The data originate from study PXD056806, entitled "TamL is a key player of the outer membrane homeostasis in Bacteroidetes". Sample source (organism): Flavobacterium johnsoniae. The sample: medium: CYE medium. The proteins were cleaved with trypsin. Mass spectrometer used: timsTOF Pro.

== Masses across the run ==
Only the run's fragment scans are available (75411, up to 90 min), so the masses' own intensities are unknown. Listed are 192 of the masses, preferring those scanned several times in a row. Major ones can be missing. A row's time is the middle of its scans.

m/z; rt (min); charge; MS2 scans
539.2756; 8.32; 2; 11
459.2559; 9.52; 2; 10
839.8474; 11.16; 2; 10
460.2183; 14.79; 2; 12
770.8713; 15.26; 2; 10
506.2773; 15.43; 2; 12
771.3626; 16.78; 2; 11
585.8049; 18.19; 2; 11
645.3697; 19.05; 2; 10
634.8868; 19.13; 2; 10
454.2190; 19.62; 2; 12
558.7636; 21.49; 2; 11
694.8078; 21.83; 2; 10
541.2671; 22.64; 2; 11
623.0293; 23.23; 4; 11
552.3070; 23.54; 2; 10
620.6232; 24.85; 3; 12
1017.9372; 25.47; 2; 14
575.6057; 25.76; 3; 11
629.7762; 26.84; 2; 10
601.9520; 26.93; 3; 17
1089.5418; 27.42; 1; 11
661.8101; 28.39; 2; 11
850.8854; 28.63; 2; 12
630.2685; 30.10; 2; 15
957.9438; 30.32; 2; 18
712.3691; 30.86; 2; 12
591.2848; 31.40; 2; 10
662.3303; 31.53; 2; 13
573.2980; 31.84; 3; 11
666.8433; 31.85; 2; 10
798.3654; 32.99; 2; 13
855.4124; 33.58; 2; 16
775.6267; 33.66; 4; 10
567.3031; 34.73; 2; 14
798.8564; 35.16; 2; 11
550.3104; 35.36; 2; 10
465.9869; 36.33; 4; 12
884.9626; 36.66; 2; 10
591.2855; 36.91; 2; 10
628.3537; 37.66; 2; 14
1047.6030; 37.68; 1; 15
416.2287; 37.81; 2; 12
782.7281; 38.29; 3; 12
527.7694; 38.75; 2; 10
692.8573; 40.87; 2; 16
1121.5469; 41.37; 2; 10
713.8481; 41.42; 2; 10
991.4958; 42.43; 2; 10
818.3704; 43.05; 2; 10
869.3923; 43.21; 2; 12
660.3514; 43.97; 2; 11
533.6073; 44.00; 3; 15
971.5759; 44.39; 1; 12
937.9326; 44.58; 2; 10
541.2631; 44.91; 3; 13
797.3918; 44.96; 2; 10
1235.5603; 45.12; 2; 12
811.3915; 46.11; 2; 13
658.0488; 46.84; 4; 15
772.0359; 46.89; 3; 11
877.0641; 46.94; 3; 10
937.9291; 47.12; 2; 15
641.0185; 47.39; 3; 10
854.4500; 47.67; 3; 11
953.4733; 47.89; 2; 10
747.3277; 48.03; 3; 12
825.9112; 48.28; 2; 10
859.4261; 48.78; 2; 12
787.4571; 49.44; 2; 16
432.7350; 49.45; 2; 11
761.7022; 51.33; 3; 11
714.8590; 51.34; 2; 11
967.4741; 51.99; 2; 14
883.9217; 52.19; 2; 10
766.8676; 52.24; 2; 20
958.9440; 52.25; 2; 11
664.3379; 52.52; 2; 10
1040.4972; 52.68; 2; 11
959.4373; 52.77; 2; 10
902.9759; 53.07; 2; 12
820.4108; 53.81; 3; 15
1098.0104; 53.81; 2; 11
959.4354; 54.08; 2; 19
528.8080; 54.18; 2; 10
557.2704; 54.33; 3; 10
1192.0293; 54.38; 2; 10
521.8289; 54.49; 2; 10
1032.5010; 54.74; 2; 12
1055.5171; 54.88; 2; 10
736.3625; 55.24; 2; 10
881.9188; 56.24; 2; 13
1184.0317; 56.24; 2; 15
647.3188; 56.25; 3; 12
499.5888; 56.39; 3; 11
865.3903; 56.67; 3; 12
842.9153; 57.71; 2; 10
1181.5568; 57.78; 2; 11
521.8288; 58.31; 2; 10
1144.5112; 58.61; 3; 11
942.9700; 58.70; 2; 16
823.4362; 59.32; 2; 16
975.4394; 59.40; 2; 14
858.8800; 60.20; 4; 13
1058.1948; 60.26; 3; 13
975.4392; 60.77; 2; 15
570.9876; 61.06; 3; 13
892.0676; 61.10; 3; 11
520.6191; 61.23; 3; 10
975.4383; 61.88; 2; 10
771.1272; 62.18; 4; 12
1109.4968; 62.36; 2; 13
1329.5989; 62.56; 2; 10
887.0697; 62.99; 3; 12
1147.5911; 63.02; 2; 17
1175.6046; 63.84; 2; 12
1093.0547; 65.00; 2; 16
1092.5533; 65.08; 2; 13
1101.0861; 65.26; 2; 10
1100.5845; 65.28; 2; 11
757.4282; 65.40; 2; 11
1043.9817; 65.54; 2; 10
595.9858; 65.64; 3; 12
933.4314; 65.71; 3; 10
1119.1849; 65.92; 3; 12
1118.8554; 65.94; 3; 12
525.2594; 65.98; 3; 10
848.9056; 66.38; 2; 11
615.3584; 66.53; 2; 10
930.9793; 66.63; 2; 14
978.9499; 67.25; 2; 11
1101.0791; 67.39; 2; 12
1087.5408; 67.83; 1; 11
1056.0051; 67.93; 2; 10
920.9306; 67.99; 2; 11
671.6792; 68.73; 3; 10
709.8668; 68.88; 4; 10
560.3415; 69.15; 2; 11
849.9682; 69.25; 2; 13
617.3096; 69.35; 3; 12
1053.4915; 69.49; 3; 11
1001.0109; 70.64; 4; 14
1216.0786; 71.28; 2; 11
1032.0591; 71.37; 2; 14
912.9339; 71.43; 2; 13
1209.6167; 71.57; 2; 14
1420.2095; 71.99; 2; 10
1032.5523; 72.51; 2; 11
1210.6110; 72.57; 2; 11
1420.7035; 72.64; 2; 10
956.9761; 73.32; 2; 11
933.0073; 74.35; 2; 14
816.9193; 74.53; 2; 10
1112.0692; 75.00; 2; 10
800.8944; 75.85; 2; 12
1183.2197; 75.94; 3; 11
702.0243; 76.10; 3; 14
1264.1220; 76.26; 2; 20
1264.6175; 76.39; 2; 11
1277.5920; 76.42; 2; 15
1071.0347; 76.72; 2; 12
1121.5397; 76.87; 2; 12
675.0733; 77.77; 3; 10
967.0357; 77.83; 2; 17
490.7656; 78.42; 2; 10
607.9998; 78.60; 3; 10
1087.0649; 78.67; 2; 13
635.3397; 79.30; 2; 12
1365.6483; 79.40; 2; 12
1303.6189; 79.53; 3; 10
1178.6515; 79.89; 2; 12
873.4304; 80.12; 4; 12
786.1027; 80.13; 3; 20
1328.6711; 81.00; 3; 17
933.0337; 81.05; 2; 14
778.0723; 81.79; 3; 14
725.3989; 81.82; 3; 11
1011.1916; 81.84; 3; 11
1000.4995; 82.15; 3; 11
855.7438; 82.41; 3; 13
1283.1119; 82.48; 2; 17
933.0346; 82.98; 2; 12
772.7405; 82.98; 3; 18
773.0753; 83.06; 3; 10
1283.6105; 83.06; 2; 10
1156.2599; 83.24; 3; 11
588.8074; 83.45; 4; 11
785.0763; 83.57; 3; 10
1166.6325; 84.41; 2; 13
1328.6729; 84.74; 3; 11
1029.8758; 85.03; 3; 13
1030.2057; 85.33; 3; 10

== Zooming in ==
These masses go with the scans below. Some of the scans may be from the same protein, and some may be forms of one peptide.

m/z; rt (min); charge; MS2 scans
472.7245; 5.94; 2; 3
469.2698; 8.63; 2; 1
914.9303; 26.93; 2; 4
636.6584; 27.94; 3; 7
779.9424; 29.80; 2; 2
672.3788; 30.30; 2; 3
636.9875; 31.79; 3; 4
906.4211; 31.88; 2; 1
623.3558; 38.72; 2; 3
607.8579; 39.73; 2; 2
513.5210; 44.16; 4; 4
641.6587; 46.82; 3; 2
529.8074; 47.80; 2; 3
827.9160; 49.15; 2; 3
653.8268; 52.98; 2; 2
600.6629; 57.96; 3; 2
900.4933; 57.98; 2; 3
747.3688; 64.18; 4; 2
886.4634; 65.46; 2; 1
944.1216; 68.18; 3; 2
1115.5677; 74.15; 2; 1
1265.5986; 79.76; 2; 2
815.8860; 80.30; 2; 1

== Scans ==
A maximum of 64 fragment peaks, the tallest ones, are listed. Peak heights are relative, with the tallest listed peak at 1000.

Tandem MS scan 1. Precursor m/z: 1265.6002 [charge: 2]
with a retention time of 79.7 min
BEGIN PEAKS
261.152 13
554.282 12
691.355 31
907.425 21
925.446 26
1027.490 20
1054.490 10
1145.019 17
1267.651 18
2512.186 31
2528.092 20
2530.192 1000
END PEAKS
Proposed peptides:
* LQGSTYFQTYSLSFSEPWFGGK | 90%
Protein: Surface antigen (D15) (Fjoh_1690, A5FJ90)
Peak identities:
BEGIN PEAKS
261.152 13 y3
554.282 12 unknown
691.355 31 y6
907.425 21 y8
925.446 26 b8
1027.490 20 unknown
1054.490 10 y9
1145.019 17 y20^2+
1267.651 18 unknown
2512.186 31 unknown
2528.092 20 unknown
2530.192 1000 unknown
END PEAKS

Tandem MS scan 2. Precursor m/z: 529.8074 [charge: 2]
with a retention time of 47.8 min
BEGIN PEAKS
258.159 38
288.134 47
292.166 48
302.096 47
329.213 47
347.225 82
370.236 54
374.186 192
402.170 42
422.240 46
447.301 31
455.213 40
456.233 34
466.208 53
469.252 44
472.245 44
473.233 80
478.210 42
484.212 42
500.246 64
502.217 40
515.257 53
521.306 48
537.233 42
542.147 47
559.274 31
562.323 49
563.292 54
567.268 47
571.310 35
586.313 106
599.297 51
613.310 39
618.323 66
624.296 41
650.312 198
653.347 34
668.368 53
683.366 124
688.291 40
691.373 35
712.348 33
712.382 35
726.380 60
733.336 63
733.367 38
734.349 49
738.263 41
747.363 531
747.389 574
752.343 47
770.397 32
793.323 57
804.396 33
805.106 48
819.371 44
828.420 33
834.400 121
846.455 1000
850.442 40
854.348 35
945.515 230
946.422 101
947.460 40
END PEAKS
Proposed peptides:
* IVVGEDVLSK | 99%
Protein: SusE outer membrane protein (SAMN05444388_101740, A0A1M5H7W5)
Peak identities:
BEGIN PEAKS
258.159 38 unknown
288.134 47 unknown
292.166 48 unknown
302.096 47 internal GED
329.213 47 y3-H2O
347.225 82 y3
370.236 54 unknown
374.186 192 unknown
402.170 42 unknown
422.240 46 unknown
447.301 31 unknown
455.213 40 unknown
456.233 34 unknown
466.208 53 unknown
469.252 44 unknown
472.245 44 unknown
473.233 80 unknown
478.210 42 unknown
484.212 42 unknown
500.246 64 unknown
502.217 40 unknown
515.257 53 unknown
521.306 48 unknown
537.233 42 unknown
542.147 47 unknown
559.274 31 unknown
562.323 49 unknown
563.292 54 unknown
567.268 47 unknown
571.310 35 unknown
586.313 106 unknown
599.297 51 unknown
613.310 39 b6
618.323 66 unknown
624.296 41 unknown
650.312 198 unknown
653.347 34 unknown
668.368 53 unknown
683.366 124 unknown
688.291 40 unknown
691.373 35 unknown
712.348 33 unknown
712.382 35 b7
726.380 60 unknown
733.336 63 unknown
733.367 38 unknown
734.349 49 unknown
738.263 41 unknown
747.363 531 unknown
747.389 574 y7
752.343 47 unknown
770.397 32 unknown
793.323 57 unknown
804.396 33 unknown
805.106 48 unknown
819.371 44 unknown
828.420 33 unknown
834.400 121 unknown
846.455 1000 y8
850.442 40 unknown
854.348 35 unknown
945.515 230 y9
946.422 101 unknown
947.460 40 unknown
END PEAKS

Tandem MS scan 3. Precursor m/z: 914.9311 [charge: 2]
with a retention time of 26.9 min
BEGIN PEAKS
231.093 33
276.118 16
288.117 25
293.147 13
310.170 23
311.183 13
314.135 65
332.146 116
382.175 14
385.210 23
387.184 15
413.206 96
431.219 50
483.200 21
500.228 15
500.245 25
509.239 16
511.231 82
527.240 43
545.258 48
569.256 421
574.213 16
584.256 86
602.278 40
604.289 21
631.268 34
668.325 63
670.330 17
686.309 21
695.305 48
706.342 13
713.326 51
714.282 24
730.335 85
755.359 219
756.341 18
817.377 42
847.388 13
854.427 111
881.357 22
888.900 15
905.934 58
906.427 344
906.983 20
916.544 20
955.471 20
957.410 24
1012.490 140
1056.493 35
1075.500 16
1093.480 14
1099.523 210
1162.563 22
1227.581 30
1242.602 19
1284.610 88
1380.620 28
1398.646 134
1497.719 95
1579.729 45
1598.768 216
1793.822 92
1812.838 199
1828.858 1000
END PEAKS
Proposed peptides:
* TETVNGQSGTVSVGSDYK | 99%
Protein: Surface antigen (D15) (Fjoh_1690, A5FJ90)
Peak identities:
BEGIN PEAKS
231.093 33 b2
276.118 16 unknown
288.117 25 unknown
293.147 13 y2-NH3
310.170 23 y2
311.183 13 unknown
314.135 65 b3-H2O
332.146 116 b3
382.175 14 unknown
385.210 23 unknown
387.184 15 unknown
413.206 96 b4-H2O
431.219 50 b4
483.200 21 unknown
500.228 15 unknown
500.245 25 unknown
509.239 16 unknown
511.231 82 unknown
527.240 43 b5-H2O
545.258 48 b5
569.256 421 y5
574.213 16 unknown
584.256 86 unknown
602.278 40 b6
604.289 21 unknown
631.268 34 unknown
668.325 63 y6
670.330 17 unknown
686.309 21 unknown
695.305 48 unknown
706.342 13 unknown
713.326 51 unknown
714.282 24 unknown
730.335 85 b7
755.359 219 y7
756.341 18 unknown
817.377 42 b8
847.388 13 unknown
854.427 111 y8
881.357 22 unknown
888.900 15 unknown
905.934 58 prec-H2O^2+
906.427 344 prec-NH3^2+
906.983 20 unknown
916.544 20 unknown
955.471 20 y9
957.410 24 unknown
1012.490 140 y10
1056.493 35 b11-H2O
1075.500 16 unknown
1093.480 14 unknown
1099.523 210 y11
1162.563 22 unknown
1227.581 30 y12
1242.602 19 b13-H2O
1284.610 88 y13
1380.620 28 y14-H2O
1398.646 134 y14
1497.719 95 y15
1579.729 45 unknown
1598.768 216 y16
1793.822 92 unknown
1812.838 199 unknown
1828.858 1000 prec
END PEAKS

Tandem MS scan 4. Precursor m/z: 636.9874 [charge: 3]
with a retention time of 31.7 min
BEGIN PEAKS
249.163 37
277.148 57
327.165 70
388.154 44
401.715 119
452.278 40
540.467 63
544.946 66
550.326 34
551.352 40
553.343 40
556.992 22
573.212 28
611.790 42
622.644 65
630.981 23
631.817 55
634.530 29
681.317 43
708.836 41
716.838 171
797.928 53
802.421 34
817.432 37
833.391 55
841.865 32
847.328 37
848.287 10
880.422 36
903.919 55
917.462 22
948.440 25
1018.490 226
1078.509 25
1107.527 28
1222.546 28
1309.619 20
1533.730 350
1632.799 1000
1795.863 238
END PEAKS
Proposed peptides:
* IYVTGNDKTN(+0.98)DHVIYR | 99%
Protein: Surface antigen (D15) (Fjoh_1690, A5FJ90)
Peak identities:
BEGIN PEAKS
249.163 37 a2
277.148 57 unknown
327.165 70 unknown
388.154 44 unknown
401.715 119 y6^2+
452.278 40 unknown
540.467 63 unknown
544.946 66 unknown
550.326 34 y4
551.352 40 unknown
553.343 40 unknown
556.992 22 unknown
573.212 28 unknown
611.790 42 b11^2+
622.644 65 unknown
630.981 23 prec-H2O^3+
631.817 55 unknown
634.530 29 unknown
681.317 43 unknown
708.836 41 unknown
716.838 171 y12^2+
797.928 53 unknown
802.421 34 y6
817.432 37 unknown
833.391 55 unknown
841.865 32 unknown
847.328 37 unknown
848.287 10 unknown
880.422 36 unknown
903.919 55 unknown
917.462 22 y7
948.440 25 unknown
1018.490 226 y8
1078.509 25 unknown
1107.527 28 b10
1222.546 28 b11
1309.619 20 unknown
1533.730 350 y13
1632.799 1000 y14
1795.863 238 y15
END PEAKS

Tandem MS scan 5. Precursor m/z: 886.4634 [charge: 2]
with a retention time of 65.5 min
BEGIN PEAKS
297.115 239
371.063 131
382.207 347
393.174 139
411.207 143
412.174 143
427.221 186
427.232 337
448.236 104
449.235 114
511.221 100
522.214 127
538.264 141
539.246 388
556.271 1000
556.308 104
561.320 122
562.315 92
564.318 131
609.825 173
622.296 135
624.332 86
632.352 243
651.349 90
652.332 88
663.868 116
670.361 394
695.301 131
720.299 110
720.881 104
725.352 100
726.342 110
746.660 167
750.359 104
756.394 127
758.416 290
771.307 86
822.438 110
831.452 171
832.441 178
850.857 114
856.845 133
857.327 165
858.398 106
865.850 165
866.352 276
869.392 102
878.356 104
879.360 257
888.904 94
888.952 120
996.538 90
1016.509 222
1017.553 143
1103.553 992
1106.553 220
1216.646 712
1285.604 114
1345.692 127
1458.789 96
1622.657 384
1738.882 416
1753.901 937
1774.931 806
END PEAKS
Proposed peptides:
* QANLEISNAQAALMAAR | 99%
Protein: Outer membrane protein-like protein (Fjoh_3959, A5FCU8)
Peak identities:
BEGIN PEAKS
297.115 239 b3-NH3
371.063 131 unknown
382.207 347 unknown
393.174 139 unknown
411.207 143 unknown
412.174 143 unknown
427.221 186 unknown
427.232 337 b4
448.236 104 y4
449.235 114 unknown
511.221 100 unknown
522.214 127 unknown
538.264 141 b5-H2O
539.246 388 b5-NH3
556.271 1000 b5
556.308 104 unknown
561.320 122 y5
562.315 92 unknown
564.318 131 unknown
609.825 173 unknown
622.296 135 unknown
624.332 86 unknown
632.352 243 y6
651.349 90 b6-H2O
652.332 88 b6-NH3
663.868 116 unknown
670.361 394 unknown
695.301 131 unknown
720.299 110 unknown
720.881 104 y14-H2O^2+
725.352 100 unknown
726.342 110 unknown
746.660 167 unknown
750.359 104 unknown
756.394 127 b7
758.416 290 unknown
771.307 86 unknown
822.438 110 y16^2+
831.452 171 y8
832.441 178 unknown
850.857 114 unknown
856.845 133 unknown
857.327 165 unknown
858.398 106 unknown
865.850 165 unknown
866.352 276 unknown
869.392 102 unknown
878.356 104 unknown
879.360 257 unknown
888.904 94 unknown
888.952 120 unknown
996.538 90 unknown
1016.509 222 unknown
1017.553 143 unknown
1103.553 992 y11
1106.553 220 unknown
1216.646 712 y12
1285.604 114 unknown
1345.692 127 y13
1458.789 96 y14
1622.657 384 unknown
1738.882 416 unknown
1753.901 937 unknown
1774.931 806 unknown
END PEAKS

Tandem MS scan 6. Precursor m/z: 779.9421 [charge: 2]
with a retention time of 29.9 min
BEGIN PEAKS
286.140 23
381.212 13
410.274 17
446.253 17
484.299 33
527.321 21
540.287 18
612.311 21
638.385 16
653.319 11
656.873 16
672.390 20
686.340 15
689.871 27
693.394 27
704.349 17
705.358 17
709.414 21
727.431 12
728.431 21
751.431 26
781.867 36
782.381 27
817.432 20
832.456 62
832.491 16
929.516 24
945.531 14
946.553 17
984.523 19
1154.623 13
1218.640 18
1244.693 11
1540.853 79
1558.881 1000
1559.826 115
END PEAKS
Proposed peptides:
* SKVEGLIKDNNLTK | 90%
Protein: Surface antigen (D15) (Fjoh_1690, A5FJ90)
Peak identities:
BEGIN PEAKS
286.140 23 unknown
381.212 13 unknown
410.274 17 unknown
446.253 17 unknown
484.299 33 unknown
527.321 21 unknown
540.287 18 unknown
612.311 21 unknown
638.385 16 unknown
653.319 11 unknown
656.873 16 unknown
672.390 20 y12^2+
686.340 15 y6-H2O
689.871 27 unknown
693.394 27 unknown
704.349 17 y6
705.358 17 unknown
709.414 21 b7-H2O
727.431 12 b7
728.431 21 unknown
751.431 26 unknown
781.867 36 unknown
782.381 27 unknown
817.432 20 unknown
832.456 62 y7
832.491 16 unknown
929.516 24 unknown
945.531 14 y8
946.553 17 unknown
984.523 19 unknown
1154.623 13 unknown
1218.640 18 unknown
1244.693 11 y11
1540.853 79 unknown
1558.881 1000 prec
1559.826 115 unknown
END PEAKS

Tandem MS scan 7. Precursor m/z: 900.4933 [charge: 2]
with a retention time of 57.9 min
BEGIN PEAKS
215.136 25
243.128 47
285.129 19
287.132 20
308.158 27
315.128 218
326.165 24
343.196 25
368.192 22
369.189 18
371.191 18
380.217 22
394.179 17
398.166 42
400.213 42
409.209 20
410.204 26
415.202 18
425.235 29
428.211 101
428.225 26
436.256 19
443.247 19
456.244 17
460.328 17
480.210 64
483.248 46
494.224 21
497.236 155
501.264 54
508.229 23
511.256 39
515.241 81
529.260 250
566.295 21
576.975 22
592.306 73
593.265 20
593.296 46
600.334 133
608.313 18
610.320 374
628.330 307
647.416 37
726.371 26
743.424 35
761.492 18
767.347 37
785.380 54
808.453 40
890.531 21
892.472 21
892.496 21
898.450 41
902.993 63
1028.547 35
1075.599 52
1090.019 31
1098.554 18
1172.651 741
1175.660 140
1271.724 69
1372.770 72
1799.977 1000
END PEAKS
Proposed peptides:
* GQEITVPGEEITSAIKK | 90%
Protein: Surface antigen (D15) (Fjoh_1690, A5FJ90)
Peak identities:
BEGIN PEAKS
215.136 25 unknown
243.128 47 unknown
285.129 19 unknown
287.132 20 a3
308.158 27 unknown
315.128 218 b3
326.165 24 unknown
343.196 25 unknown
368.192 22 unknown
369.189 18 unknown
371.191 18 internal QEI
380.217 22 unknown
394.179 17 unknown
398.166 42 unknown
400.213 42 unknown
409.209 20 unknown
410.204 26 b4-H2O
415.202 18 unknown
425.235 29 unknown
428.211 101 b4
428.225 26 unknown
436.256 19 unknown
443.247 19 internal EITV
456.244 17 unknown
460.328 17 unknown
480.210 64 unknown
483.248 46 unknown
494.224 21 unknown
497.236 155 unknown
501.264 54 a5
508.229 23 unknown
511.256 39 b5-H2O
515.241 81 unknown
529.260 250 b5
566.295 21 unknown
576.975 22 unknown
592.306 73 unknown
593.265 20 unknown
593.296 46 unknown
600.334 133 a6
608.313 18 unknown
610.320 374 b6-H2O
628.330 307 b6
647.416 37 y6
726.371 26 unknown
743.424 35 y14^2+
761.492 18 unknown
767.347 37 unknown
785.380 54 unknown
808.453 40 unknown
890.531 21 unknown
892.472 21 unknown
892.496 21 unknown
898.450 41 unknown
902.993 63 unknown
1028.547 35 unknown
1075.599 52 y10
1090.019 31 unknown
1098.554 18 unknown
1172.651 741 y11
1175.660 140 unknown
1271.724 69 y12
1372.770 72 y13
1799.977 1000 prec
END PEAKS

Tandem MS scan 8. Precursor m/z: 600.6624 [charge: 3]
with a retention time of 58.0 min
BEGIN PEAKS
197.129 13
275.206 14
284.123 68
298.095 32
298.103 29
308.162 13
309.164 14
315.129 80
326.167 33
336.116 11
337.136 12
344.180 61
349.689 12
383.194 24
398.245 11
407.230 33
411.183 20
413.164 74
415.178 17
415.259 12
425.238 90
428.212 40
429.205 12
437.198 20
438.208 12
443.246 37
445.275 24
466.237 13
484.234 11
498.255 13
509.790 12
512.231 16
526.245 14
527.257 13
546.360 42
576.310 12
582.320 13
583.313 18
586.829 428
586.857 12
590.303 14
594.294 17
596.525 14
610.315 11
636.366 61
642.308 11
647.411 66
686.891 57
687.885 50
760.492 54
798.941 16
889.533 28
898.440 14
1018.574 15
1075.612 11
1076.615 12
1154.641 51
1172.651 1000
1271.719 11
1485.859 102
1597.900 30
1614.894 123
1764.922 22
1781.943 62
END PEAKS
Same neutral mass as scan 7, at another charge and at about the same time. The peaks in common include that scan's b3, b4, y6, y10, y11 and y12.
Proposed peptides:
* GQEITVPGEEITSAIKK | 99%
Protein: Surface antigen (D15) (Fjoh_1690, A5FJ90)
Peak identities:
BEGIN PEAKS
197.129 13 internal VP
275.206 14 y2
284.123 68 internal PGE
298.095 32 unknown
298.103 29 b3-NH3
308.162 13 unknown
309.164 14 unknown
315.129 80 b3
326.167 33 unknown
336.116 11 unknown
337.136 12 unknown
344.180 61 internal EIT
349.689 12 unknown
383.194 24 internal VPGE
398.245 11 unknown
407.230 33 unknown
411.183 20 b4-NH3
413.164 74 internal PGEE
415.178 17 unknown
415.259 12 unknown
425.238 90 unknown
428.212 40 b4
429.205 12 unknown
437.198 20 unknown
438.208 12 unknown
443.246 37 internal EITV
445.275 24 y8^2+
466.237 13 unknown
484.234 11 unknown
498.255 13 unknown
509.790 12 y9^2+
512.231 16 b5-NH3
526.245 14 unknown
527.257 13 unknown
546.360 42 y5
576.310 12 unknown
582.320 13 unknown
583.313 18 unknown
586.829 428 y11^2+
586.857 12 unknown
590.303 14 unknown
594.294 17 unknown
596.525 14 unknown
610.315 11 b6-H2O
636.366 61 y12^2+
642.308 11 unknown
647.411 66 y6
686.891 57 y13^2+
687.885 50 unknown
760.492 54 y7
798.941 16 y15-H2O^2+
889.533 28 y8
898.440 14 unknown
1018.574 15 y9
1075.612 11 y10
1076.615 12 y10 iso1
1154.641 51 y11-H2O
1172.651 1000 y11
1271.719 11 y12
1485.859 102 y14
1597.900 30 unknown
1614.894 123 y15
1764.922 22 unknown
1781.943 62 unknown
END PEAKS

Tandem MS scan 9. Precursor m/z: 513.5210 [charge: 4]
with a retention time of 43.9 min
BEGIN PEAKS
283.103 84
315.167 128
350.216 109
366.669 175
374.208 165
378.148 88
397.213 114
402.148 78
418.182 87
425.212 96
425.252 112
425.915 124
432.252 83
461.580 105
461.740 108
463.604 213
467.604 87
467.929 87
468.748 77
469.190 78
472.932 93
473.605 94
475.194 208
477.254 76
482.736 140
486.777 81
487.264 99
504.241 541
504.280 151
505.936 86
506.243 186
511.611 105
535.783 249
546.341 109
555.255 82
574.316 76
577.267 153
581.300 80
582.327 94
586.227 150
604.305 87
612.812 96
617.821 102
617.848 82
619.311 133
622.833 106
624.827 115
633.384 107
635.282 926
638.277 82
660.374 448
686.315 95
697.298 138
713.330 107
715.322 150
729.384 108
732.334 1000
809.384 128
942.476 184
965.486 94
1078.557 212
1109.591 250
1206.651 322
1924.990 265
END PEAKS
Proposed peptides:
* KLFDKDAYKPLPMGDGQK | 90%
Protein: Surface antigen (D15) (Fjoh_1690, A5FJ90)
Peak identities:
BEGIN PEAKS
283.103 84 unknown
315.167 128 y3-NH3
350.216 109 unknown
366.669 175 y7^2+
374.208 165 b6^2+
378.148 88 unknown
397.213 114 unknown
402.148 78 unknown
418.182 87 unknown
425.212 96 unknown
425.252 112 unknown
425.915 124 unknown
432.252 83 unknown
461.580 105 unknown
461.740 108 unknown
463.604 213 unknown
467.604 87 unknown
467.929 87 unknown
468.748 77 unknown
469.190 78 unknown
472.932 93 b12^3+
473.605 94 unknown
475.194 208 unknown
477.254 76 unknown
482.736 140 b8-NH3^2+
486.777 81 unknown
487.264 99 b4-NH3
504.241 541 y5
504.280 151 b4
505.936 86 unknown
506.243 186 unknown
511.611 105 unknown
535.783 249 y10^2+
546.341 109 unknown
555.255 82 unknown
574.316 76 unknown
577.267 153 unknown
581.300 80 unknown
582.327 94 unknown
586.227 150 internal PMGDGQ
604.305 87 unknown
612.812 96 unknown
617.821 102 unknown
617.848 82 unknown
619.311 133 unknown
622.833 106 unknown
624.827 115 unknown
633.384 107 unknown
635.282 926 y6
638.277 82 unknown
660.374 448 b11^2+
686.315 95 unknown
697.298 138 unknown
713.330 107 unknown
715.322 150 y7-NH3
729.384 108 b6-H2O
732.334 1000 y7
809.384 128 unknown
942.476 184 y9
965.486 94 unknown
1078.557 212 unknown
1109.591 250 b9
1206.651 322 b10
1924.990 265 unknown
END PEAKS

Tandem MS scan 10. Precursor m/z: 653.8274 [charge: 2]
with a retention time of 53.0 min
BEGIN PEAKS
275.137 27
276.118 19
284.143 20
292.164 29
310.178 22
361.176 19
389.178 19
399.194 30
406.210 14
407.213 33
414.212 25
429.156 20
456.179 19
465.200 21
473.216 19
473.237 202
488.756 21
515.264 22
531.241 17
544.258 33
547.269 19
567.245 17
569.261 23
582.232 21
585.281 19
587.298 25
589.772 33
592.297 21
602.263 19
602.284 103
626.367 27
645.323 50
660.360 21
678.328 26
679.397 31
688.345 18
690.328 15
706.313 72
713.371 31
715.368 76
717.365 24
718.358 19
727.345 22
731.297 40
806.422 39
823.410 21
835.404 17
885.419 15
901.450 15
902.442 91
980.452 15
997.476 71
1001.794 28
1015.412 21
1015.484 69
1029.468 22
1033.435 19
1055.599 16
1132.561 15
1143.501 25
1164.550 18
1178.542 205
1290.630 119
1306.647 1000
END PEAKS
Proposed peptides:
* KYNWLEYYK | 99%
Protein: Surface antigen (D15) (Fjoh_1690, A5FJ90)
Peak identities:
BEGIN PEAKS
275.137 27 b2-NH3
276.118 19 unknown
284.143 20 unknown
292.164 29 b2
310.178 22 y2
361.176 19 unknown
389.178 19 b3-NH3
399.194 30 unknown
406.210 14 b3
407.213 33 unknown
414.212 25 internal NWL
429.156 20 unknown
456.179 19 internal EYY
465.200 21 unknown
473.216 19 unknown
473.237 202 y3
488.756 21 unknown
515.264 22 unknown
531.241 17 unknown
544.258 33 unknown
547.269 19 unknown
567.245 17 unknown
569.261 23 internal LEYY
582.232 21 unknown
585.281 19 unknown
587.298 25 unknown
589.772 33 y8^2+
592.297 21 b4
602.263 19 unknown
602.284 103 y4
626.367 27 unknown
645.323 50 prec-NH3^2+
660.360 21 unknown
678.328 26 unknown
679.397 31 unknown
688.345 18 b5-NH3
690.328 15 unknown
706.313 72 unknown
713.371 31 unknown
715.368 76 y5
717.365 24 unknown
718.358 19 unknown
727.345 22 unknown
731.297 40 unknown
806.422 39 unknown
823.410 21 unknown
835.404 17 unknown
885.419 15 unknown
901.450 15 y6
902.442 91 unknown
980.452 15 b7-NH3
997.476 71 b7
1001.794 28 unknown
1015.412 21 unknown
1015.484 69 y7
1029.468 22 unknown
1033.435 19 unknown
1055.599 16 unknown
1132.561 15 unknown
1143.501 25 b8-NH3
1164.550 18 unknown
1178.542 205 y8
1290.630 119 unknown
1306.647 1000 prec
END PEAKS

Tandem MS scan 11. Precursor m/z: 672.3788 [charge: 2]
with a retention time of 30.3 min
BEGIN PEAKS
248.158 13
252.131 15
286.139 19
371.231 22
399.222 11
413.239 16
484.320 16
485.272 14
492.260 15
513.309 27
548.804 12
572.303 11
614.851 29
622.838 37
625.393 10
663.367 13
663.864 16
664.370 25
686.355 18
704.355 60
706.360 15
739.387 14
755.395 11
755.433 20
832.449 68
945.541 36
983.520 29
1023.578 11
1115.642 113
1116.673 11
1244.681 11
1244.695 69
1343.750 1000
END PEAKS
Against scan 6, the neutral mass is about 215.13 Da lighter. The peaks in common include scan 6's y6, y7, y8 and y11.
Proposed peptides:
* VEGLIKDNNLTK | 99%
Protein: Surface antigen (D15) (Fjoh_1690, A5FJ90)
Peak identities:
BEGIN PEAKS
248.158 13 y2
252.131 15 unknown
286.139 19 b3
371.231 22 a4
399.222 11 b4
413.239 16 internal EGLI
484.320 16 unknown
485.272 14 unknown
492.260 15 b9^2+
513.309 27 unknown
548.804 12 b10^2+
572.303 11 y5-NH3
614.851 29 unknown
622.838 37 y11^2+
625.393 10 unknown
663.367 13 prec-H2O^2+
663.864 16 prec-NH3^2+
664.370 25 prec-NH3^2+ iso1
686.355 18 y6-H2O
704.355 60 y6
706.360 15 unknown
739.387 14 unknown
755.395 11 unknown
755.433 20 b7
832.449 68 y7
945.541 36 y8
983.520 29 b9
1023.578 11 unknown
1115.642 113 y10
1116.673 11 unknown
1244.681 11 y11
1244.695 69 unknown
1343.750 1000 prec
END PEAKS

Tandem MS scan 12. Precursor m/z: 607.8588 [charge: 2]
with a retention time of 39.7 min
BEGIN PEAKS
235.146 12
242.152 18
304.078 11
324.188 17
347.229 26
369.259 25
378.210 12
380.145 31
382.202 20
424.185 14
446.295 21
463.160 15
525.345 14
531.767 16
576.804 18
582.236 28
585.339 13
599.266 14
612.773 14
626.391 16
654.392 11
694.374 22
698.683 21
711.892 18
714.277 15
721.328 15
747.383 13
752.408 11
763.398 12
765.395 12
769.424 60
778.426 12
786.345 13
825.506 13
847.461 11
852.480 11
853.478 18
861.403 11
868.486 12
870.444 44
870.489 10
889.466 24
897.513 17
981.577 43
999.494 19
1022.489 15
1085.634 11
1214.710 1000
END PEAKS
Compared with scan 2, this peptide measures about 156.10 Da heavier. Shared peaks include that scan's y3 and y7. Shifted by that mass: that scan's b6 to 769.42 (b7 here), b7 to 868.49 (b8 here).
Proposed peptides:
* RIVVGEDVLSK | 90%
Protein: SusE outer membrane protein (SAMN05444388_101740, A0A1M5H7W5)
Peak identities:
BEGIN PEAKS
235.146 12 unknown
242.152 18 unknown
304.078 11 unknown
324.188 17 unknown
347.229 26 y3
369.259 25 b3
378.210 12 unknown
380.145 31 unknown
382.202 20 unknown
424.185 14 unknown
446.295 21 y4
463.160 15 unknown
525.345 14 b5
531.767 16 unknown
576.804 18 unknown
582.236 28 unknown
585.339 13 unknown
599.266 14 unknown
612.773 14 unknown
626.391 16 unknown
654.392 11 b6
694.374 22 unknown
698.683 21 unknown
711.892 18 unknown
714.277 15 unknown
721.328 15 unknown
747.383 13 y7
752.408 11 unknown
763.398 12 unknown
765.395 12 unknown
769.424 60 b7
778.426 12 unknown
786.345 13 unknown
825.506 13 unknown
847.461 11 unknown
852.480 11 unknown
853.478 18 unknown
861.403 11 unknown
868.486 12 b8
870.444 44 unknown
870.489 10 unknown
889.466 24 unknown
897.513 17 unknown
981.577 43 b9
999.494 19 unknown
1022.489 15 unknown
1085.634 11 unknown
1214.710 1000 prec
END PEAKS

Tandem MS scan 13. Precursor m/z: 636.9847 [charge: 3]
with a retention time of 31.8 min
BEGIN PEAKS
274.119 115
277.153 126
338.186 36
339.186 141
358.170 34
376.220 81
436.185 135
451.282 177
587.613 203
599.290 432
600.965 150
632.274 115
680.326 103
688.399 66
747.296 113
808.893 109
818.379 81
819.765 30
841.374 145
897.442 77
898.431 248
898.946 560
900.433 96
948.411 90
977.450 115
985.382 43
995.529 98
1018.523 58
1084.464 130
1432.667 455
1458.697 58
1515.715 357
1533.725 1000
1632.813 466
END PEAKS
Proposed peptides:
* IYVTGNDKTN(+0.98)DHVIYR | 15%
* IYVTGN(+0.98)DKTNDHVIYR | 15%
* other | 70%
The site of the modification is ambiguous.
Protein: Surface antigen (D15) (Fjoh_1690, A5FJ90), if the peptide is right
Peak identities (top candidate):
BEGIN PEAKS
274.119 115 unknown
277.153 126 b2
338.186 36 y2
339.186 141 unknown
358.170 34 internal NDK
376.220 81 b3
436.185 135 unknown
451.282 177 unknown
587.613 203 unknown
599.290 432 y15^3+
600.965 150 unknown
632.274 115 unknown
680.326 103 b12^2+
688.399 66 unknown
747.296 113 unknown
808.893 109 unknown
818.379 81 unknown
819.765 30 unknown
841.374 145 unknown
897.442 77 unknown
898.431 248 y15^2+
898.946 560 unknown
900.433 96 y7-NH3
948.411 90 unknown
977.450 115 unknown
985.382 43 unknown
995.529 98 unknown
1018.523 58 unknown
1084.464 130 unknown
1432.667 455 y12
1458.697 58 b13
1515.715 357 y13-H2O
1533.725 1000 y13
1632.813 466 y14
END PEAKS

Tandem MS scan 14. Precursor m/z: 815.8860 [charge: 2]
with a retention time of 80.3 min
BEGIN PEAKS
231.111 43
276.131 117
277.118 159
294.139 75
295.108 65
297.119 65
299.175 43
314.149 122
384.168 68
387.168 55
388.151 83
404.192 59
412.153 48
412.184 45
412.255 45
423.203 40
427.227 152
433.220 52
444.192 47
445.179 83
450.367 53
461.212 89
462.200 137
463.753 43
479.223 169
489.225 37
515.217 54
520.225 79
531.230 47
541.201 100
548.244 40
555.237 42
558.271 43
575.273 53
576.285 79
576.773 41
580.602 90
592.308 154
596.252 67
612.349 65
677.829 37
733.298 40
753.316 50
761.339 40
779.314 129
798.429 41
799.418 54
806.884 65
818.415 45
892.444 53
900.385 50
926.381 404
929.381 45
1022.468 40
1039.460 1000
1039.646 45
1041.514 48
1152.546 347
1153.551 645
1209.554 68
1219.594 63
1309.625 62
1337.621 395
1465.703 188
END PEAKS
Proposed peptides:
* AN(-17.03)GWETHFIIGQQF | 70%
* other | 30%
Protein: Surface antigen (D15) (Fjoh_1690, A5FJ90), if the peptide is right
Peak identities:
BEGIN PEAKS
231.111 43 unknown
276.131 117 y2-H2O
277.118 159 y2-NH3
294.139 75 unknown
295.108 65 unknown
297.119 65 unknown
299.175 43 unknown
314.149 122 unknown
384.168 68 unknown
387.168 55 unknown
388.151 83 unknown
404.192 59 y3-H2O
412.153 48 unknown
412.184 45 unknown
412.255 45 internal IIGQ
423.203 40 unknown
427.227 152 internal IGQQ
433.220 52 unknown
444.192 47 unknown
445.179 83 unknown
450.367 53 unknown
461.212 89 y4-H2O
462.200 137 y4-NH3
463.753 43 unknown
479.223 169 y4
489.225 37 unknown
515.217 54 unknown
520.225 79 unknown
531.230 47 unknown
541.201 100 b5
548.244 40 unknown
555.237 42 unknown
558.271 43 unknown
575.273 53 y5-NH3
576.285 79 unknown
576.773 41 b10^2+
580.602 90 unknown
592.308 154 y5
596.252 67 unknown
612.349 65 unknown
677.829 37 unknown
733.298 40 unknown
753.316 50 unknown
761.339 40 unknown
779.314 129 b7
798.429 41 unknown
799.418 54 unknown
806.884 65 prec-H2O^2+
818.415 45 unknown
892.444 53 unknown
900.385 50 unknown
926.381 404 b8
929.381 45 unknown
1022.468 40 unknown
1039.460 1000 b9
1039.646 45 unknown
1041.514 48 unknown
1152.546 347 b10
1153.551 645 unknown
1209.554 68 b11
1219.594 63 y10
1309.625 62 a12
1337.621 395 b12
1465.703 188 b13
END PEAKS

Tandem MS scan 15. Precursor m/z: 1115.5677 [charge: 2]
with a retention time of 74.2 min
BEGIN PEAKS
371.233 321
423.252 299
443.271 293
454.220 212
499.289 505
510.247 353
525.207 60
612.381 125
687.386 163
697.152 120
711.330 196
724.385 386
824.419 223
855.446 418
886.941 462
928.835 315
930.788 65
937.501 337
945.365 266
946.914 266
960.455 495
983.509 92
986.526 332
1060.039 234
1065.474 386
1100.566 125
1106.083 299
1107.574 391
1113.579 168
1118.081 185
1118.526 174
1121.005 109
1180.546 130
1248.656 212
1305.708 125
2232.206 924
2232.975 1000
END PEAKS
Proposed peptides:
* LSQIGIENQFYISNAELYK | 90%
Protein: Outer membrane protein-like protein (Fjoh_3959, A5FCU8)
Peak identities:
BEGIN PEAKS
371.233 321 unknown
423.252 299 y3
443.271 293 unknown
454.220 212 unknown
499.289 505 b5
510.247 353 unknown
525.207 60 unknown
612.381 125 b6
687.386 163 unknown
697.152 120 unknown
711.330 196 unknown
724.385 386 b7-NH3
824.419 223 y7
855.446 418 b8
886.941 462 unknown
928.835 315 unknown
930.788 65 unknown
937.501 337 y8
945.365 266 unknown
946.914 266 unknown
960.455 495 unknown
983.509 92 b9
986.526 332 unknown
1060.039 234 unknown
1065.474 386 unknown
1100.566 125 y9
1106.083 299 unknown
1107.574 391 unknown
1113.579 168 b10-NH3
1118.081 185 unknown
1118.526 174 unknown
1121.005 109 unknown
1180.546 130 unknown
1248.656 212 unknown
1305.708 125 unknown
2232.206 924 unknown
2232.975 1000 unknown
END PEAKS

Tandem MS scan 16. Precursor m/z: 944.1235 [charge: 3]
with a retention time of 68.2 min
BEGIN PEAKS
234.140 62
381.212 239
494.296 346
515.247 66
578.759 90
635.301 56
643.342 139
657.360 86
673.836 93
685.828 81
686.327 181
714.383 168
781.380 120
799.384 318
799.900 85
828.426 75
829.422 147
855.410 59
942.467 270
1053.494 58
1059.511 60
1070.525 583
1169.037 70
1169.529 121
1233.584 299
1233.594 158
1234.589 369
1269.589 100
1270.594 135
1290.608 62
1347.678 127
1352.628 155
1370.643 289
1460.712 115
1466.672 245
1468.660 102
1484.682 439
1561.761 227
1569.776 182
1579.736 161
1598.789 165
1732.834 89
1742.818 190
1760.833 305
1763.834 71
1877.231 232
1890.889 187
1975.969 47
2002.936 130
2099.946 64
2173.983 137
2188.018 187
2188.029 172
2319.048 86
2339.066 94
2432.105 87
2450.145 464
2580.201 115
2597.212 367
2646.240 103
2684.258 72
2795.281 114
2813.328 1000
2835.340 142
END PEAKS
Proposed peptides:
* IADNTKPDGEDITNLYQNNGYLFSK | 99%
Protein: Surface antigen (D15) (Fjoh_1690, A5FJ90)
Peak identities:
BEGIN PEAKS
234.140 62 y2
381.212 239 y3
494.296 346 y4
515.247 66 b5
578.759 90 b11^2+
635.301 56 b12^2+
643.342 139 b6
657.360 86 y5
673.836 93 y11^2+
685.828 81 b13^2+
686.327 181 unknown
714.383 168 y6
781.380 120 y13^2+
799.384 318 b15^2+
799.900 85 unknown
828.426 75 y7
829.422 147 y14-NH3^2+
855.410 59 b8
942.467 270 y8
1053.494 58 y9-NH3
1059.511 60 unknown
1070.525 583 y9
1169.037 70 b21^2+
1169.529 121 b21^2+ iso1
1233.584 299 unknown
1233.594 158 y10
1234.589 369 unknown
1269.589 100 b12
1270.594 135 b12 iso1
1290.608 62 b23-NH3^2+
1347.678 127 unknown
1352.628 155 b13-H2O
1370.643 289 b13
1460.712 115 y12
1466.672 245 b14-H2O
1468.660 102 unknown
1484.682 439 b14
1561.761 227 y13
1569.776 182 unknown
1579.736 161 b15-H2O
1598.789 165 unknown
1732.834 89 a16
1742.818 190 b16-H2O
1760.833 305 b16
1763.834 71 unknown
1877.231 232 unknown
1890.889 187 unknown
1975.969 47 y17
2002.936 130 b18
2099.946 64 b19-NH3
2173.983 137 b20
2188.018 187 y19
2188.029 172 unknown
2319.048 86 b21-H2O
2339.066 94 unknown
2432.105 87 b22-H2O
2450.145 464 b22
2580.201 115 b23-NH3
2597.212 367 b23
2646.240 103 y23
2684.258 72 b24
2795.281 114 unknown
2813.328 1000 unknown
2835.340 142 unknown
END PEAKS

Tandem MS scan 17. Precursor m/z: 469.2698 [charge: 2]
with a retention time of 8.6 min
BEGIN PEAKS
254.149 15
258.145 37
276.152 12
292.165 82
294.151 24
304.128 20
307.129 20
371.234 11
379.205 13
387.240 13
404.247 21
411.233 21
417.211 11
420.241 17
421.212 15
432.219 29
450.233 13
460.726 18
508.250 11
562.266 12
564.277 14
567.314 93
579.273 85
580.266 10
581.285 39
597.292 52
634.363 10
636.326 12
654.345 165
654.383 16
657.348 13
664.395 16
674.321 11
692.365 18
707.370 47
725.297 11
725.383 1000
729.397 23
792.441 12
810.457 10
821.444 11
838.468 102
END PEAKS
Proposed peptides:
* VIASYKEK | 99%
Protein: Surface antigen (D15) (Fjoh_1690, A5FJ90)
Peak identities:
BEGIN PEAKS
254.149 15 unknown
258.145 37 y2-H2O
276.152 12 y2
292.165 82 internal YK
294.151 24 unknown
304.128 20 unknown
307.129 20 unknown
371.234 11 b4
379.205 13 unknown
387.240 13 unknown
404.247 21 y3
411.233 21 unknown
417.211 11 unknown
420.241 17 unknown
421.212 15 unknown
432.219 29 unknown
450.233 13 internal ASYK
460.726 18 unknown
508.250 11 unknown
562.266 12 unknown
564.277 14 unknown
567.314 93 y4
579.273 85 unknown
580.266 10 unknown
581.285 39 unknown
597.292 52 unknown
634.363 10 unknown
636.326 12 unknown
654.345 165 y5
654.383 16 unknown
657.348 13 unknown
664.395 16 unknown
674.321 11 unknown
692.365 18 unknown
707.370 47 y6-H2O
725.297 11 unknown
725.383 1000 y6
729.397 23 unknown
792.441 12 unknown
810.457 10 unknown
821.444 11 y7-NH3
838.468 102 y7
END PEAKS

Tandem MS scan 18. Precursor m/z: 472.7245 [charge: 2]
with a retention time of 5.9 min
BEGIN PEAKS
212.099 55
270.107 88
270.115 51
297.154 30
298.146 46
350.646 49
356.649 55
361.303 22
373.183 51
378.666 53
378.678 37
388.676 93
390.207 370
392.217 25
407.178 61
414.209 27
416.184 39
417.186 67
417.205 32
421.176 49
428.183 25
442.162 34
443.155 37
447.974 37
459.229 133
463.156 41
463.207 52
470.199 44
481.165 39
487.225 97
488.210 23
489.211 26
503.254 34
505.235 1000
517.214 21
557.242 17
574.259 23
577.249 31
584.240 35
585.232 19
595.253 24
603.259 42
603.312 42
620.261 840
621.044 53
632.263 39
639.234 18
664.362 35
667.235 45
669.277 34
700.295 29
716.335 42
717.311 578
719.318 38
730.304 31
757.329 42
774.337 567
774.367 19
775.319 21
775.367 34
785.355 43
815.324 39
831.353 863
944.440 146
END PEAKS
Proposed peptides: not identified

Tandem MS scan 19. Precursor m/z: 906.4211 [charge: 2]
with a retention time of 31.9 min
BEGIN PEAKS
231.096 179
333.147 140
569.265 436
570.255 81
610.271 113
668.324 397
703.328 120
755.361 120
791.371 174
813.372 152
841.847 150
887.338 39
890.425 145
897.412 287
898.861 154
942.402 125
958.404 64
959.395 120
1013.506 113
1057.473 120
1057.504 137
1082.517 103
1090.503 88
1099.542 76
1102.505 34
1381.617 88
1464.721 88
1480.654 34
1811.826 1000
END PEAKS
Proposed peptides:
* TETVN(-17.03)GQSGTVSVGSDYK | 25%
* TETVNGQ(-17.03)SGTVSVGSDYK | 15%
* other | 60%
The site of the modification is ambiguous.
Protein: Surface antigen (D15) (Fjoh_1690, A5FJ90), if the peptide is right
Peak identities (top candidate):
BEGIN PEAKS
231.096 179 b2
333.147 140 unknown
569.265 436 y5
570.255 81 unknown
610.271 113 unknown
668.324 397 y6
703.328 120 unknown
755.361 120 y7
791.371 174 y16^2+
813.372 152 unknown
841.847 150 unknown
887.338 39 unknown
890.425 145 unknown
897.412 287 prec-H2O^2+
898.861 154 unknown
942.402 125 unknown
958.404 64 b10
959.395 120 unknown
1013.506 113 unknown
1057.473 120 b11
1057.504 137 unknown
1082.517 103 y11-NH3
1090.503 88 unknown
1099.542 76 y11
1102.505 34 unknown
1381.617 88 y14
1464.721 88 unknown
1480.654 34 unknown
1811.826 1000 prec
END PEAKS

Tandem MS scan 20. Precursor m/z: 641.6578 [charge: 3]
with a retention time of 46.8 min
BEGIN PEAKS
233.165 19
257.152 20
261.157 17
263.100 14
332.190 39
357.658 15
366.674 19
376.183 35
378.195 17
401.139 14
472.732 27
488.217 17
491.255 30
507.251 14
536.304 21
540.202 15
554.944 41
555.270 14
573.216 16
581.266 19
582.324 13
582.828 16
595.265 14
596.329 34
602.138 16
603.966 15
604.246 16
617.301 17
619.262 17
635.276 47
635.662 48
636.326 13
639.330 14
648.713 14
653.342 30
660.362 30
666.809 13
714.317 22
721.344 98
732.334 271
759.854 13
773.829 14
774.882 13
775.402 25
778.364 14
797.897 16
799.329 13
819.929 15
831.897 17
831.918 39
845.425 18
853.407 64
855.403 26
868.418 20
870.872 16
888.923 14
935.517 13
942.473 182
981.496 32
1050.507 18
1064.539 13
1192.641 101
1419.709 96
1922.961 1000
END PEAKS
Relative to scan 9, this peptide measures about 128.10 Da lighter. Recurring here: that scan's y6, y7, y7^2+ and y9. Moved by the same mass, divided by the ion's charge: that scan's b4 to 376.18 (b3 here), b9 to 981.50 (b8 here), b11^2+ to 596.33 (b10^2+ here).
Proposed peptides:
* LFDKDAYKPLPMGDGQK | 99%
Protein: Surface antigen (D15) (Fjoh_1690, A5FJ90)
Peak identities:
BEGIN PEAKS
233.165 19 a2
257.152 20 unknown
261.157 17 b2
263.100 14 unknown
332.190 39 y3
357.658 15 unknown
366.674 19 y7^2+
376.183 35 b3
378.195 17 unknown
401.139 14 unknown
472.732 27 unknown
488.217 17 unknown
491.255 30 b8^2+
507.251 14 unknown
536.304 21 unknown
540.202 15 unknown
554.944 41 y15^3+
555.270 14 unknown
573.216 16 unknown
581.266 19 unknown
582.324 13 unknown
582.828 16 unknown
595.265 14 unknown
596.329 34 b10^2+
602.138 16 unknown
603.966 15 y16^3+
604.246 16 unknown
617.301 17 unknown
619.262 17 unknown
635.276 47 y6
635.662 48 prec-H2O^3+
636.326 13 b11-NH3^2+
639.330 14 unknown
648.713 14 unknown
653.342 30 unknown
660.362 30 unknown
666.809 13 unknown
714.317 22 y7-H2O
721.344 98 unknown
732.334 271 y7
759.854 13 unknown
773.829 14 unknown
774.882 13 unknown
775.402 25 unknown
778.364 14 unknown
797.897 16 unknown
799.329 13 unknown
819.929 15 unknown
831.897 17 unknown
831.918 39 y15^2+
845.425 18 y8
853.407 64 b7
855.403 26 unknown
868.418 20 unknown
870.872 16 unknown
888.923 14 b16^2+
935.517 13 unknown
942.473 182 y9
981.496 32 b8
1050.507 18 unknown
1064.539 13 unknown
1192.641 101 unknown
1419.709 96 b12
1922.961 1000 prec
END PEAKS

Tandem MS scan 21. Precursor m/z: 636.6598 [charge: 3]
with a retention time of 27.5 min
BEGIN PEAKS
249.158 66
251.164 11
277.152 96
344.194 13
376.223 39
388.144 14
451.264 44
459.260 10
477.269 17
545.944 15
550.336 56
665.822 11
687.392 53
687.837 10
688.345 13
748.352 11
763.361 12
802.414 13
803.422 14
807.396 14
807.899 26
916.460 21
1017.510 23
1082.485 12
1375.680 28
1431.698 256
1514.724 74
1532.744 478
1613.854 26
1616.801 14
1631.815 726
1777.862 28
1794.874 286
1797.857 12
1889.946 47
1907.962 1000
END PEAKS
Against scan 4, the neutral mass is about 0.98 Da lighter. The peaks in common include that scan's y4 and y6. Moved by the same mass: scan 4's y7 to 916.46, y8 to 1017.51, y13 to 1532.74, y14 to 1631.82, y15 to 1794.87.
Proposed peptides:
* IYVTGNDKTNDHVIYR | 99%
Protein: Surface antigen (D15) (Fjoh_1690, A5FJ90)
Peak identities:
BEGIN PEAKS
249.158 66 a2
251.164 11 unknown
277.152 96 b2
344.194 13 y5^2+
376.223 39 b3
388.144 14 internal TGND
451.264 44 y3
459.260 10 b4-H2O
477.269 17 b4
545.944 15 unknown
550.336 56 y4
665.822 11 unknown
687.392 53 y5
687.837 10 y11^2+
688.345 13 y11^2+ iso1
748.352 11 unknown
763.361 12 b7
802.414 13 y6
803.422 14 unknown
807.396 14 y14-H2O^2+
807.899 26 y14-NH3^2+
916.460 21 y7
1017.510 23 y8
1082.485 12 unknown
1375.680 28 unknown
1431.698 256 y12
1514.724 74 y13-H2O
1532.744 478 y13
1613.854 26 unknown
1616.801 14 unknown
1631.815 726 y14
1777.862 28 y15-NH3
1794.874 286 y15
1797.857 12 unknown
1889.946 47 unknown
1907.962 1000 prec
END PEAKS

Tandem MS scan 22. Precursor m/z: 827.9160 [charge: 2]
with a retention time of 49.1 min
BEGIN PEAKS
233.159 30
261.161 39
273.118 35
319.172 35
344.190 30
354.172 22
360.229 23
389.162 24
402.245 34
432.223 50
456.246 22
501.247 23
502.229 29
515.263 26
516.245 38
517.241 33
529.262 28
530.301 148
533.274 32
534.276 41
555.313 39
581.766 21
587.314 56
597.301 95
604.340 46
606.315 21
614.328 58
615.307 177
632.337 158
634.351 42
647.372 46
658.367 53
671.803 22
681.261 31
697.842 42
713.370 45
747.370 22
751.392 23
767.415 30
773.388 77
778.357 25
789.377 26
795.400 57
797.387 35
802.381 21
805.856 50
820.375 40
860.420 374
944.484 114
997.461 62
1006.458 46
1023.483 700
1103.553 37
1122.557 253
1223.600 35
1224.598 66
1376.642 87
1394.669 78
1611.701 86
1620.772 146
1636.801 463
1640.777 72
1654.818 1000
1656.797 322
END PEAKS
Proposed peptides:
* FLGNTVYSDQQLNR | 99%
Protein: Surface antigen (D15) (Fjoh_1690, A5FJ90)
Peak identities:
BEGIN PEAKS
233.159 30 unknown
261.161 39 b2
273.118 35 internal GNT
319.172 35 unknown
344.190 30 unknown
354.172 22 unknown
360.229 23 unknown
389.162 24 unknown
402.245 34 y3
432.223 50 b4
456.246 22 unknown
501.247 23 unknown
502.229 29 unknown
515.263 26 b5-H2O
516.245 38 b5-NH3
517.241 33 unknown
529.262 28 unknown
530.301 148 y4
533.274 32 b5
534.276 41 unknown
555.313 39 unknown
581.766 21 unknown
587.314 56 unknown
597.301 95 unknown
604.340 46 unknown
606.315 21 unknown
614.328 58 b6-H2O
615.307 177 b6-NH3
632.337 158 b6
634.351 42 unknown
647.372 46 unknown
658.367 53 y5
671.803 22 unknown
681.261 31 unknown
697.842 42 y12^2+
713.370 45 unknown
747.370 22 unknown
751.392 23 unknown
767.415 30 unknown
773.388 77 y6
778.357 25 unknown
789.377 26 unknown
795.400 57 b7
797.387 35 unknown
802.381 21 unknown
805.856 50 unknown
820.375 40 unknown
860.420 374 y7
944.484 114 unknown
997.461 62 b9
1006.458 46 y8-NH3
1023.483 700 y8
1103.553 37 unknown
1122.557 253 y9
1223.600 35 y10
1224.598 66 unknown
1376.642 87 y12-H2O
1394.669 78 y12
1611.701 86 unknown
1620.772 146 unknown
1636.801 463 unknown
1640.777 72 unknown
1654.818 1000 prec
1656.797 322 unknown
END PEAKS

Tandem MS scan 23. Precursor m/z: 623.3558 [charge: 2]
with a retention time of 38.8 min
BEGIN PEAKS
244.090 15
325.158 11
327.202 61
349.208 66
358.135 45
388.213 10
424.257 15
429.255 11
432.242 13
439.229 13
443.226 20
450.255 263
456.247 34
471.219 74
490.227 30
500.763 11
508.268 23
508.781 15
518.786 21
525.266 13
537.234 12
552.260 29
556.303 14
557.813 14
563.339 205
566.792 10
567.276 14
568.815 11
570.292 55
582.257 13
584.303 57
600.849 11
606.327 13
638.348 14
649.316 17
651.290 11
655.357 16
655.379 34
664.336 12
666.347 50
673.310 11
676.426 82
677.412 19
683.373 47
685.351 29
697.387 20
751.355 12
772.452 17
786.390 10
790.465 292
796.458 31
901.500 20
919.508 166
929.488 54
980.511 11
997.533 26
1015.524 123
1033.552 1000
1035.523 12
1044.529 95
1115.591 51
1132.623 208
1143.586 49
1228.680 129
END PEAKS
Proposed peptides:
* IVNENLITTTK | 99%
Protein: Surface antigen (D15) (Fjoh_1690, A5FJ90)
Peak identities:
BEGIN PEAKS
244.090 15 unknown
325.158 11 unknown
327.202 61 b3
349.208 66 y3
358.135 45 internal NEN
388.213 10 unknown
424.257 15 unknown
429.255 11 unknown
432.242 13 y4-H2O
439.229 13 unknown
443.226 20 unknown
450.255 263 y4
456.247 34 b4
471.219 74 internal NENL
490.227 30 unknown
500.763 11 unknown
508.268 23 y9-H2O^2+
508.781 15 unknown
518.786 21 unknown
525.266 13 unknown
537.234 12 unknown
552.260 29 unknown
556.303 14 unknown
557.813 14 y10-H2O^2+
563.339 205 y5
566.792 10 unknown
567.276 14 unknown
568.815 11 unknown
570.292 55 b5
582.257 13 unknown
584.303 57 unknown
600.849 11 unknown
606.327 13 unknown
638.348 14 unknown
649.316 17 unknown
651.290 11 unknown
655.357 16 unknown
655.379 34 a6
664.336 12 unknown
666.347 50 b6-NH3
673.310 11 unknown
676.426 82 y6
677.412 19 unknown
683.373 47 b6
685.351 29 unknown
697.387 20 unknown
751.355 12 unknown
772.452 17 y7-H2O
786.390 10 unknown
790.465 292 y7
796.458 31 b7
901.500 20 y8-H2O
919.508 166 y8
929.488 54 unknown
980.511 11 unknown
997.533 26 unknown
1015.524 123 unknown
1033.552 1000 y9
1035.523 12 unknown
1044.529 95 unknown
1115.591 51 y10-NH3
1132.623 208 y10
1143.586 49 unknown
1228.680 129 unknown
END PEAKS

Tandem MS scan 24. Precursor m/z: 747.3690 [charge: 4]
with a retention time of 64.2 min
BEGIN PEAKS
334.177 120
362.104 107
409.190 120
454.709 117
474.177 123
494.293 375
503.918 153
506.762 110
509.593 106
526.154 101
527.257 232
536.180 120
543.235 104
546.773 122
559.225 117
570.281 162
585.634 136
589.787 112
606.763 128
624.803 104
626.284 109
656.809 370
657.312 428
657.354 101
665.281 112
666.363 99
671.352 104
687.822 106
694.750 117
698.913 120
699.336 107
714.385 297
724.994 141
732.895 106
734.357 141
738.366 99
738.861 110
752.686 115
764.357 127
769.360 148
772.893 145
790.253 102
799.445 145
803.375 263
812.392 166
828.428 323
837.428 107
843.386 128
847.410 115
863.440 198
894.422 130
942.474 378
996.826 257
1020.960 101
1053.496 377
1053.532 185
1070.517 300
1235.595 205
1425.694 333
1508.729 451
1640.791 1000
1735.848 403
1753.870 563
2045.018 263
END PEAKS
Against scan 16, the neutral mass is about 156.10 Da heavier. The peaks in common include scan 16's y4, y5, y6, y7, y8 and y9. Moved by the same mass, divided by the ion's charge: scan 16's b5 to 671.35 (b6 here), b6 to 799.45 (b7 here), b11^2+ to 656.81 (b12^2+ here), b12 to 1425.69 (b13 here), b14 to 1640.79 (b15 here).
Proposed peptides:
* RIADNTKPDGEDITNLYQNNGYLFSK | 99%
Protein: Surface antigen (D15) (Fjoh_1690, A5FJ90)
Peak identities:
BEGIN PEAKS
334.177 120 internal GYL
362.104 107 unknown
409.190 120 unknown
454.709 117 unknown
474.177 123 unknown
494.293 375 y4
503.918 153 unknown
506.762 110 unknown
509.593 106 b14^3+
526.154 101 unknown
527.257 232 y9-NH3^2+
536.180 120 unknown
543.235 104 unknown
546.773 122 unknown
559.225 117 unknown
570.281 162 unknown
585.634 136 unknown
589.787 112 unknown
606.763 128 unknown
624.803 104 unknown
626.284 109 unknown
656.809 370 b12^2+
657.312 428 b12^2+ iso1
657.354 101 y5
665.281 112 unknown
666.363 99 unknown
671.352 104 b6
687.822 106 unknown
694.750 117 unknown
698.913 120 unknown
699.336 107 unknown
714.385 297 y6
724.994 141 unknown
732.895 106 unknown
734.357 141 unknown
738.366 99 unknown
738.861 110 unknown
752.686 115 unknown
764.357 127 unknown
769.360 148 unknown
772.893 145 unknown
790.253 102 unknown
799.445 145 b7
803.375 263 unknown
812.392 166 b15-NH3^2+
828.428 323 y7
837.428 107 unknown
843.386 128 unknown
847.410 115 unknown
863.440 198 unknown
894.422 130 unknown
942.474 378 y8
996.826 257 unknown
1020.960 101 unknown
1053.496 377 y9-NH3
1053.532 185 unknown
1070.517 300 y9
1235.595 205 unknown
1425.694 333 b13
1508.729 451 b14-H2O
1640.791 1000 b15
1735.848 403 b16-H2O
1753.870 563 b16
2045.018 263 b18
END PEAKS

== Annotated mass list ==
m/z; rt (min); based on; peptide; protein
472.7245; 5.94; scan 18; unknown; -
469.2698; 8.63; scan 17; VIASYKEK; Surface antigen (D15) (A5FJ90)
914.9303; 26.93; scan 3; TETVNGQSGTVSVGSDYK; Surface antigen (D15) (A5FJ90)
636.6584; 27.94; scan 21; IYVTGNDKTNDHVIYR; Surface antigen (D15) (A5FJ90)
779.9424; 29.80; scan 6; SKVEGLIKDNNLTK; Surface antigen (D15) (A5FJ90)
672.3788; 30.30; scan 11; VEGLIKDNNLTK; Surface antigen (D15) (A5FJ90)
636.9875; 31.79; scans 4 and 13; IYVTGNDKTN(+0.98)DHVIYR; Surface antigen (D15) (A5FJ90)
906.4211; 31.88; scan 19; TETVN(-17.03)GQSGTVSVGSDYK (only a guess); Surface antigen (D15) (A5FJ90), if the peptide is right
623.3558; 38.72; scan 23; IVNENLITTTK; Surface antigen (D15) (A5FJ90)
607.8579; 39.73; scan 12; RIVVGEDVLSK; SusE outer membrane protein (A0A1M5H7W5)
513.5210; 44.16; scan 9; KLFDKDAYKPLPMGDGQK; Surface antigen (D15) (A5FJ90)
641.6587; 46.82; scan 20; LFDKDAYKPLPMGDGQK; Surface antigen (D15) (A5FJ90)
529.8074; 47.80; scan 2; IVVGEDVLSK; SusE outer membrane protein (A0A1M5H7W5)
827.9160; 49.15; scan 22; FLGNTVYSDQQLNR; Surface antigen (D15) (A5FJ90)
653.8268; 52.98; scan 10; KYNWLEYYK; Surface antigen (D15) (A5FJ90)
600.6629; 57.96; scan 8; GQEITVPGEEITSAIKK; Surface antigen (D15) (A5FJ90)
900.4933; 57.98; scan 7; GQEITVPGEEITSAIKK; Surface antigen (D15) (A5FJ90)
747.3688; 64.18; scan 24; RIADNTKPDGEDITNLYQNNGYLFSK; Surface antigen (D15) (A5FJ90)
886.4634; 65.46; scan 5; QANLEISNAQAALMAAR; Outer membrane protein-like protein (A5FCU8)
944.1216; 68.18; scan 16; IADNTKPDGEDITNLYQNNGYLFSK; Surface antigen (D15) (A5FJ90)
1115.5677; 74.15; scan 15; LSQIGIENQFYISNAELYK; Outer membrane protein-like protein (A5FCU8)
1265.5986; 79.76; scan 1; LQGSTYFQTYSLSFSEPWFGGK; Surface antigen (D15) (A5FJ90)
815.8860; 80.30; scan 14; AN(-17.03)GWETHFIIGQQF (uncertain); Surface antigen (D15) (A5FJ90), if the peptide is right

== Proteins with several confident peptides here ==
- Scans 1, 3, 4, 6, 7, 8, 9, 10, 11, 16, 17, 20, 21, 22, 23 and 24: 14 peptides of Surface antigen (D15) (Fjoh_1690, A5FJ90). These scans cover residues 63-79, 124-137, 140-150, 244-251, 291-304, 322-347, 377-392, 479-496, 501-522, 680-697 and 710-718 of its 900 residues. Scans 13, 14 and 19 may belong here too.
- Scans 2 and 12: 2 peptides of SusE outer membrane protein (SAMN05444388_101740, A0A1M5H7W5). These scans cover residues 96-106 of its 360 residues.
- Scans 5 and 15: 2 peptides of Outer membrane protein-like protein (Fjoh_3959, A5FCU8). These scans cover residues 54-70 and 448-466 of its 472 residues.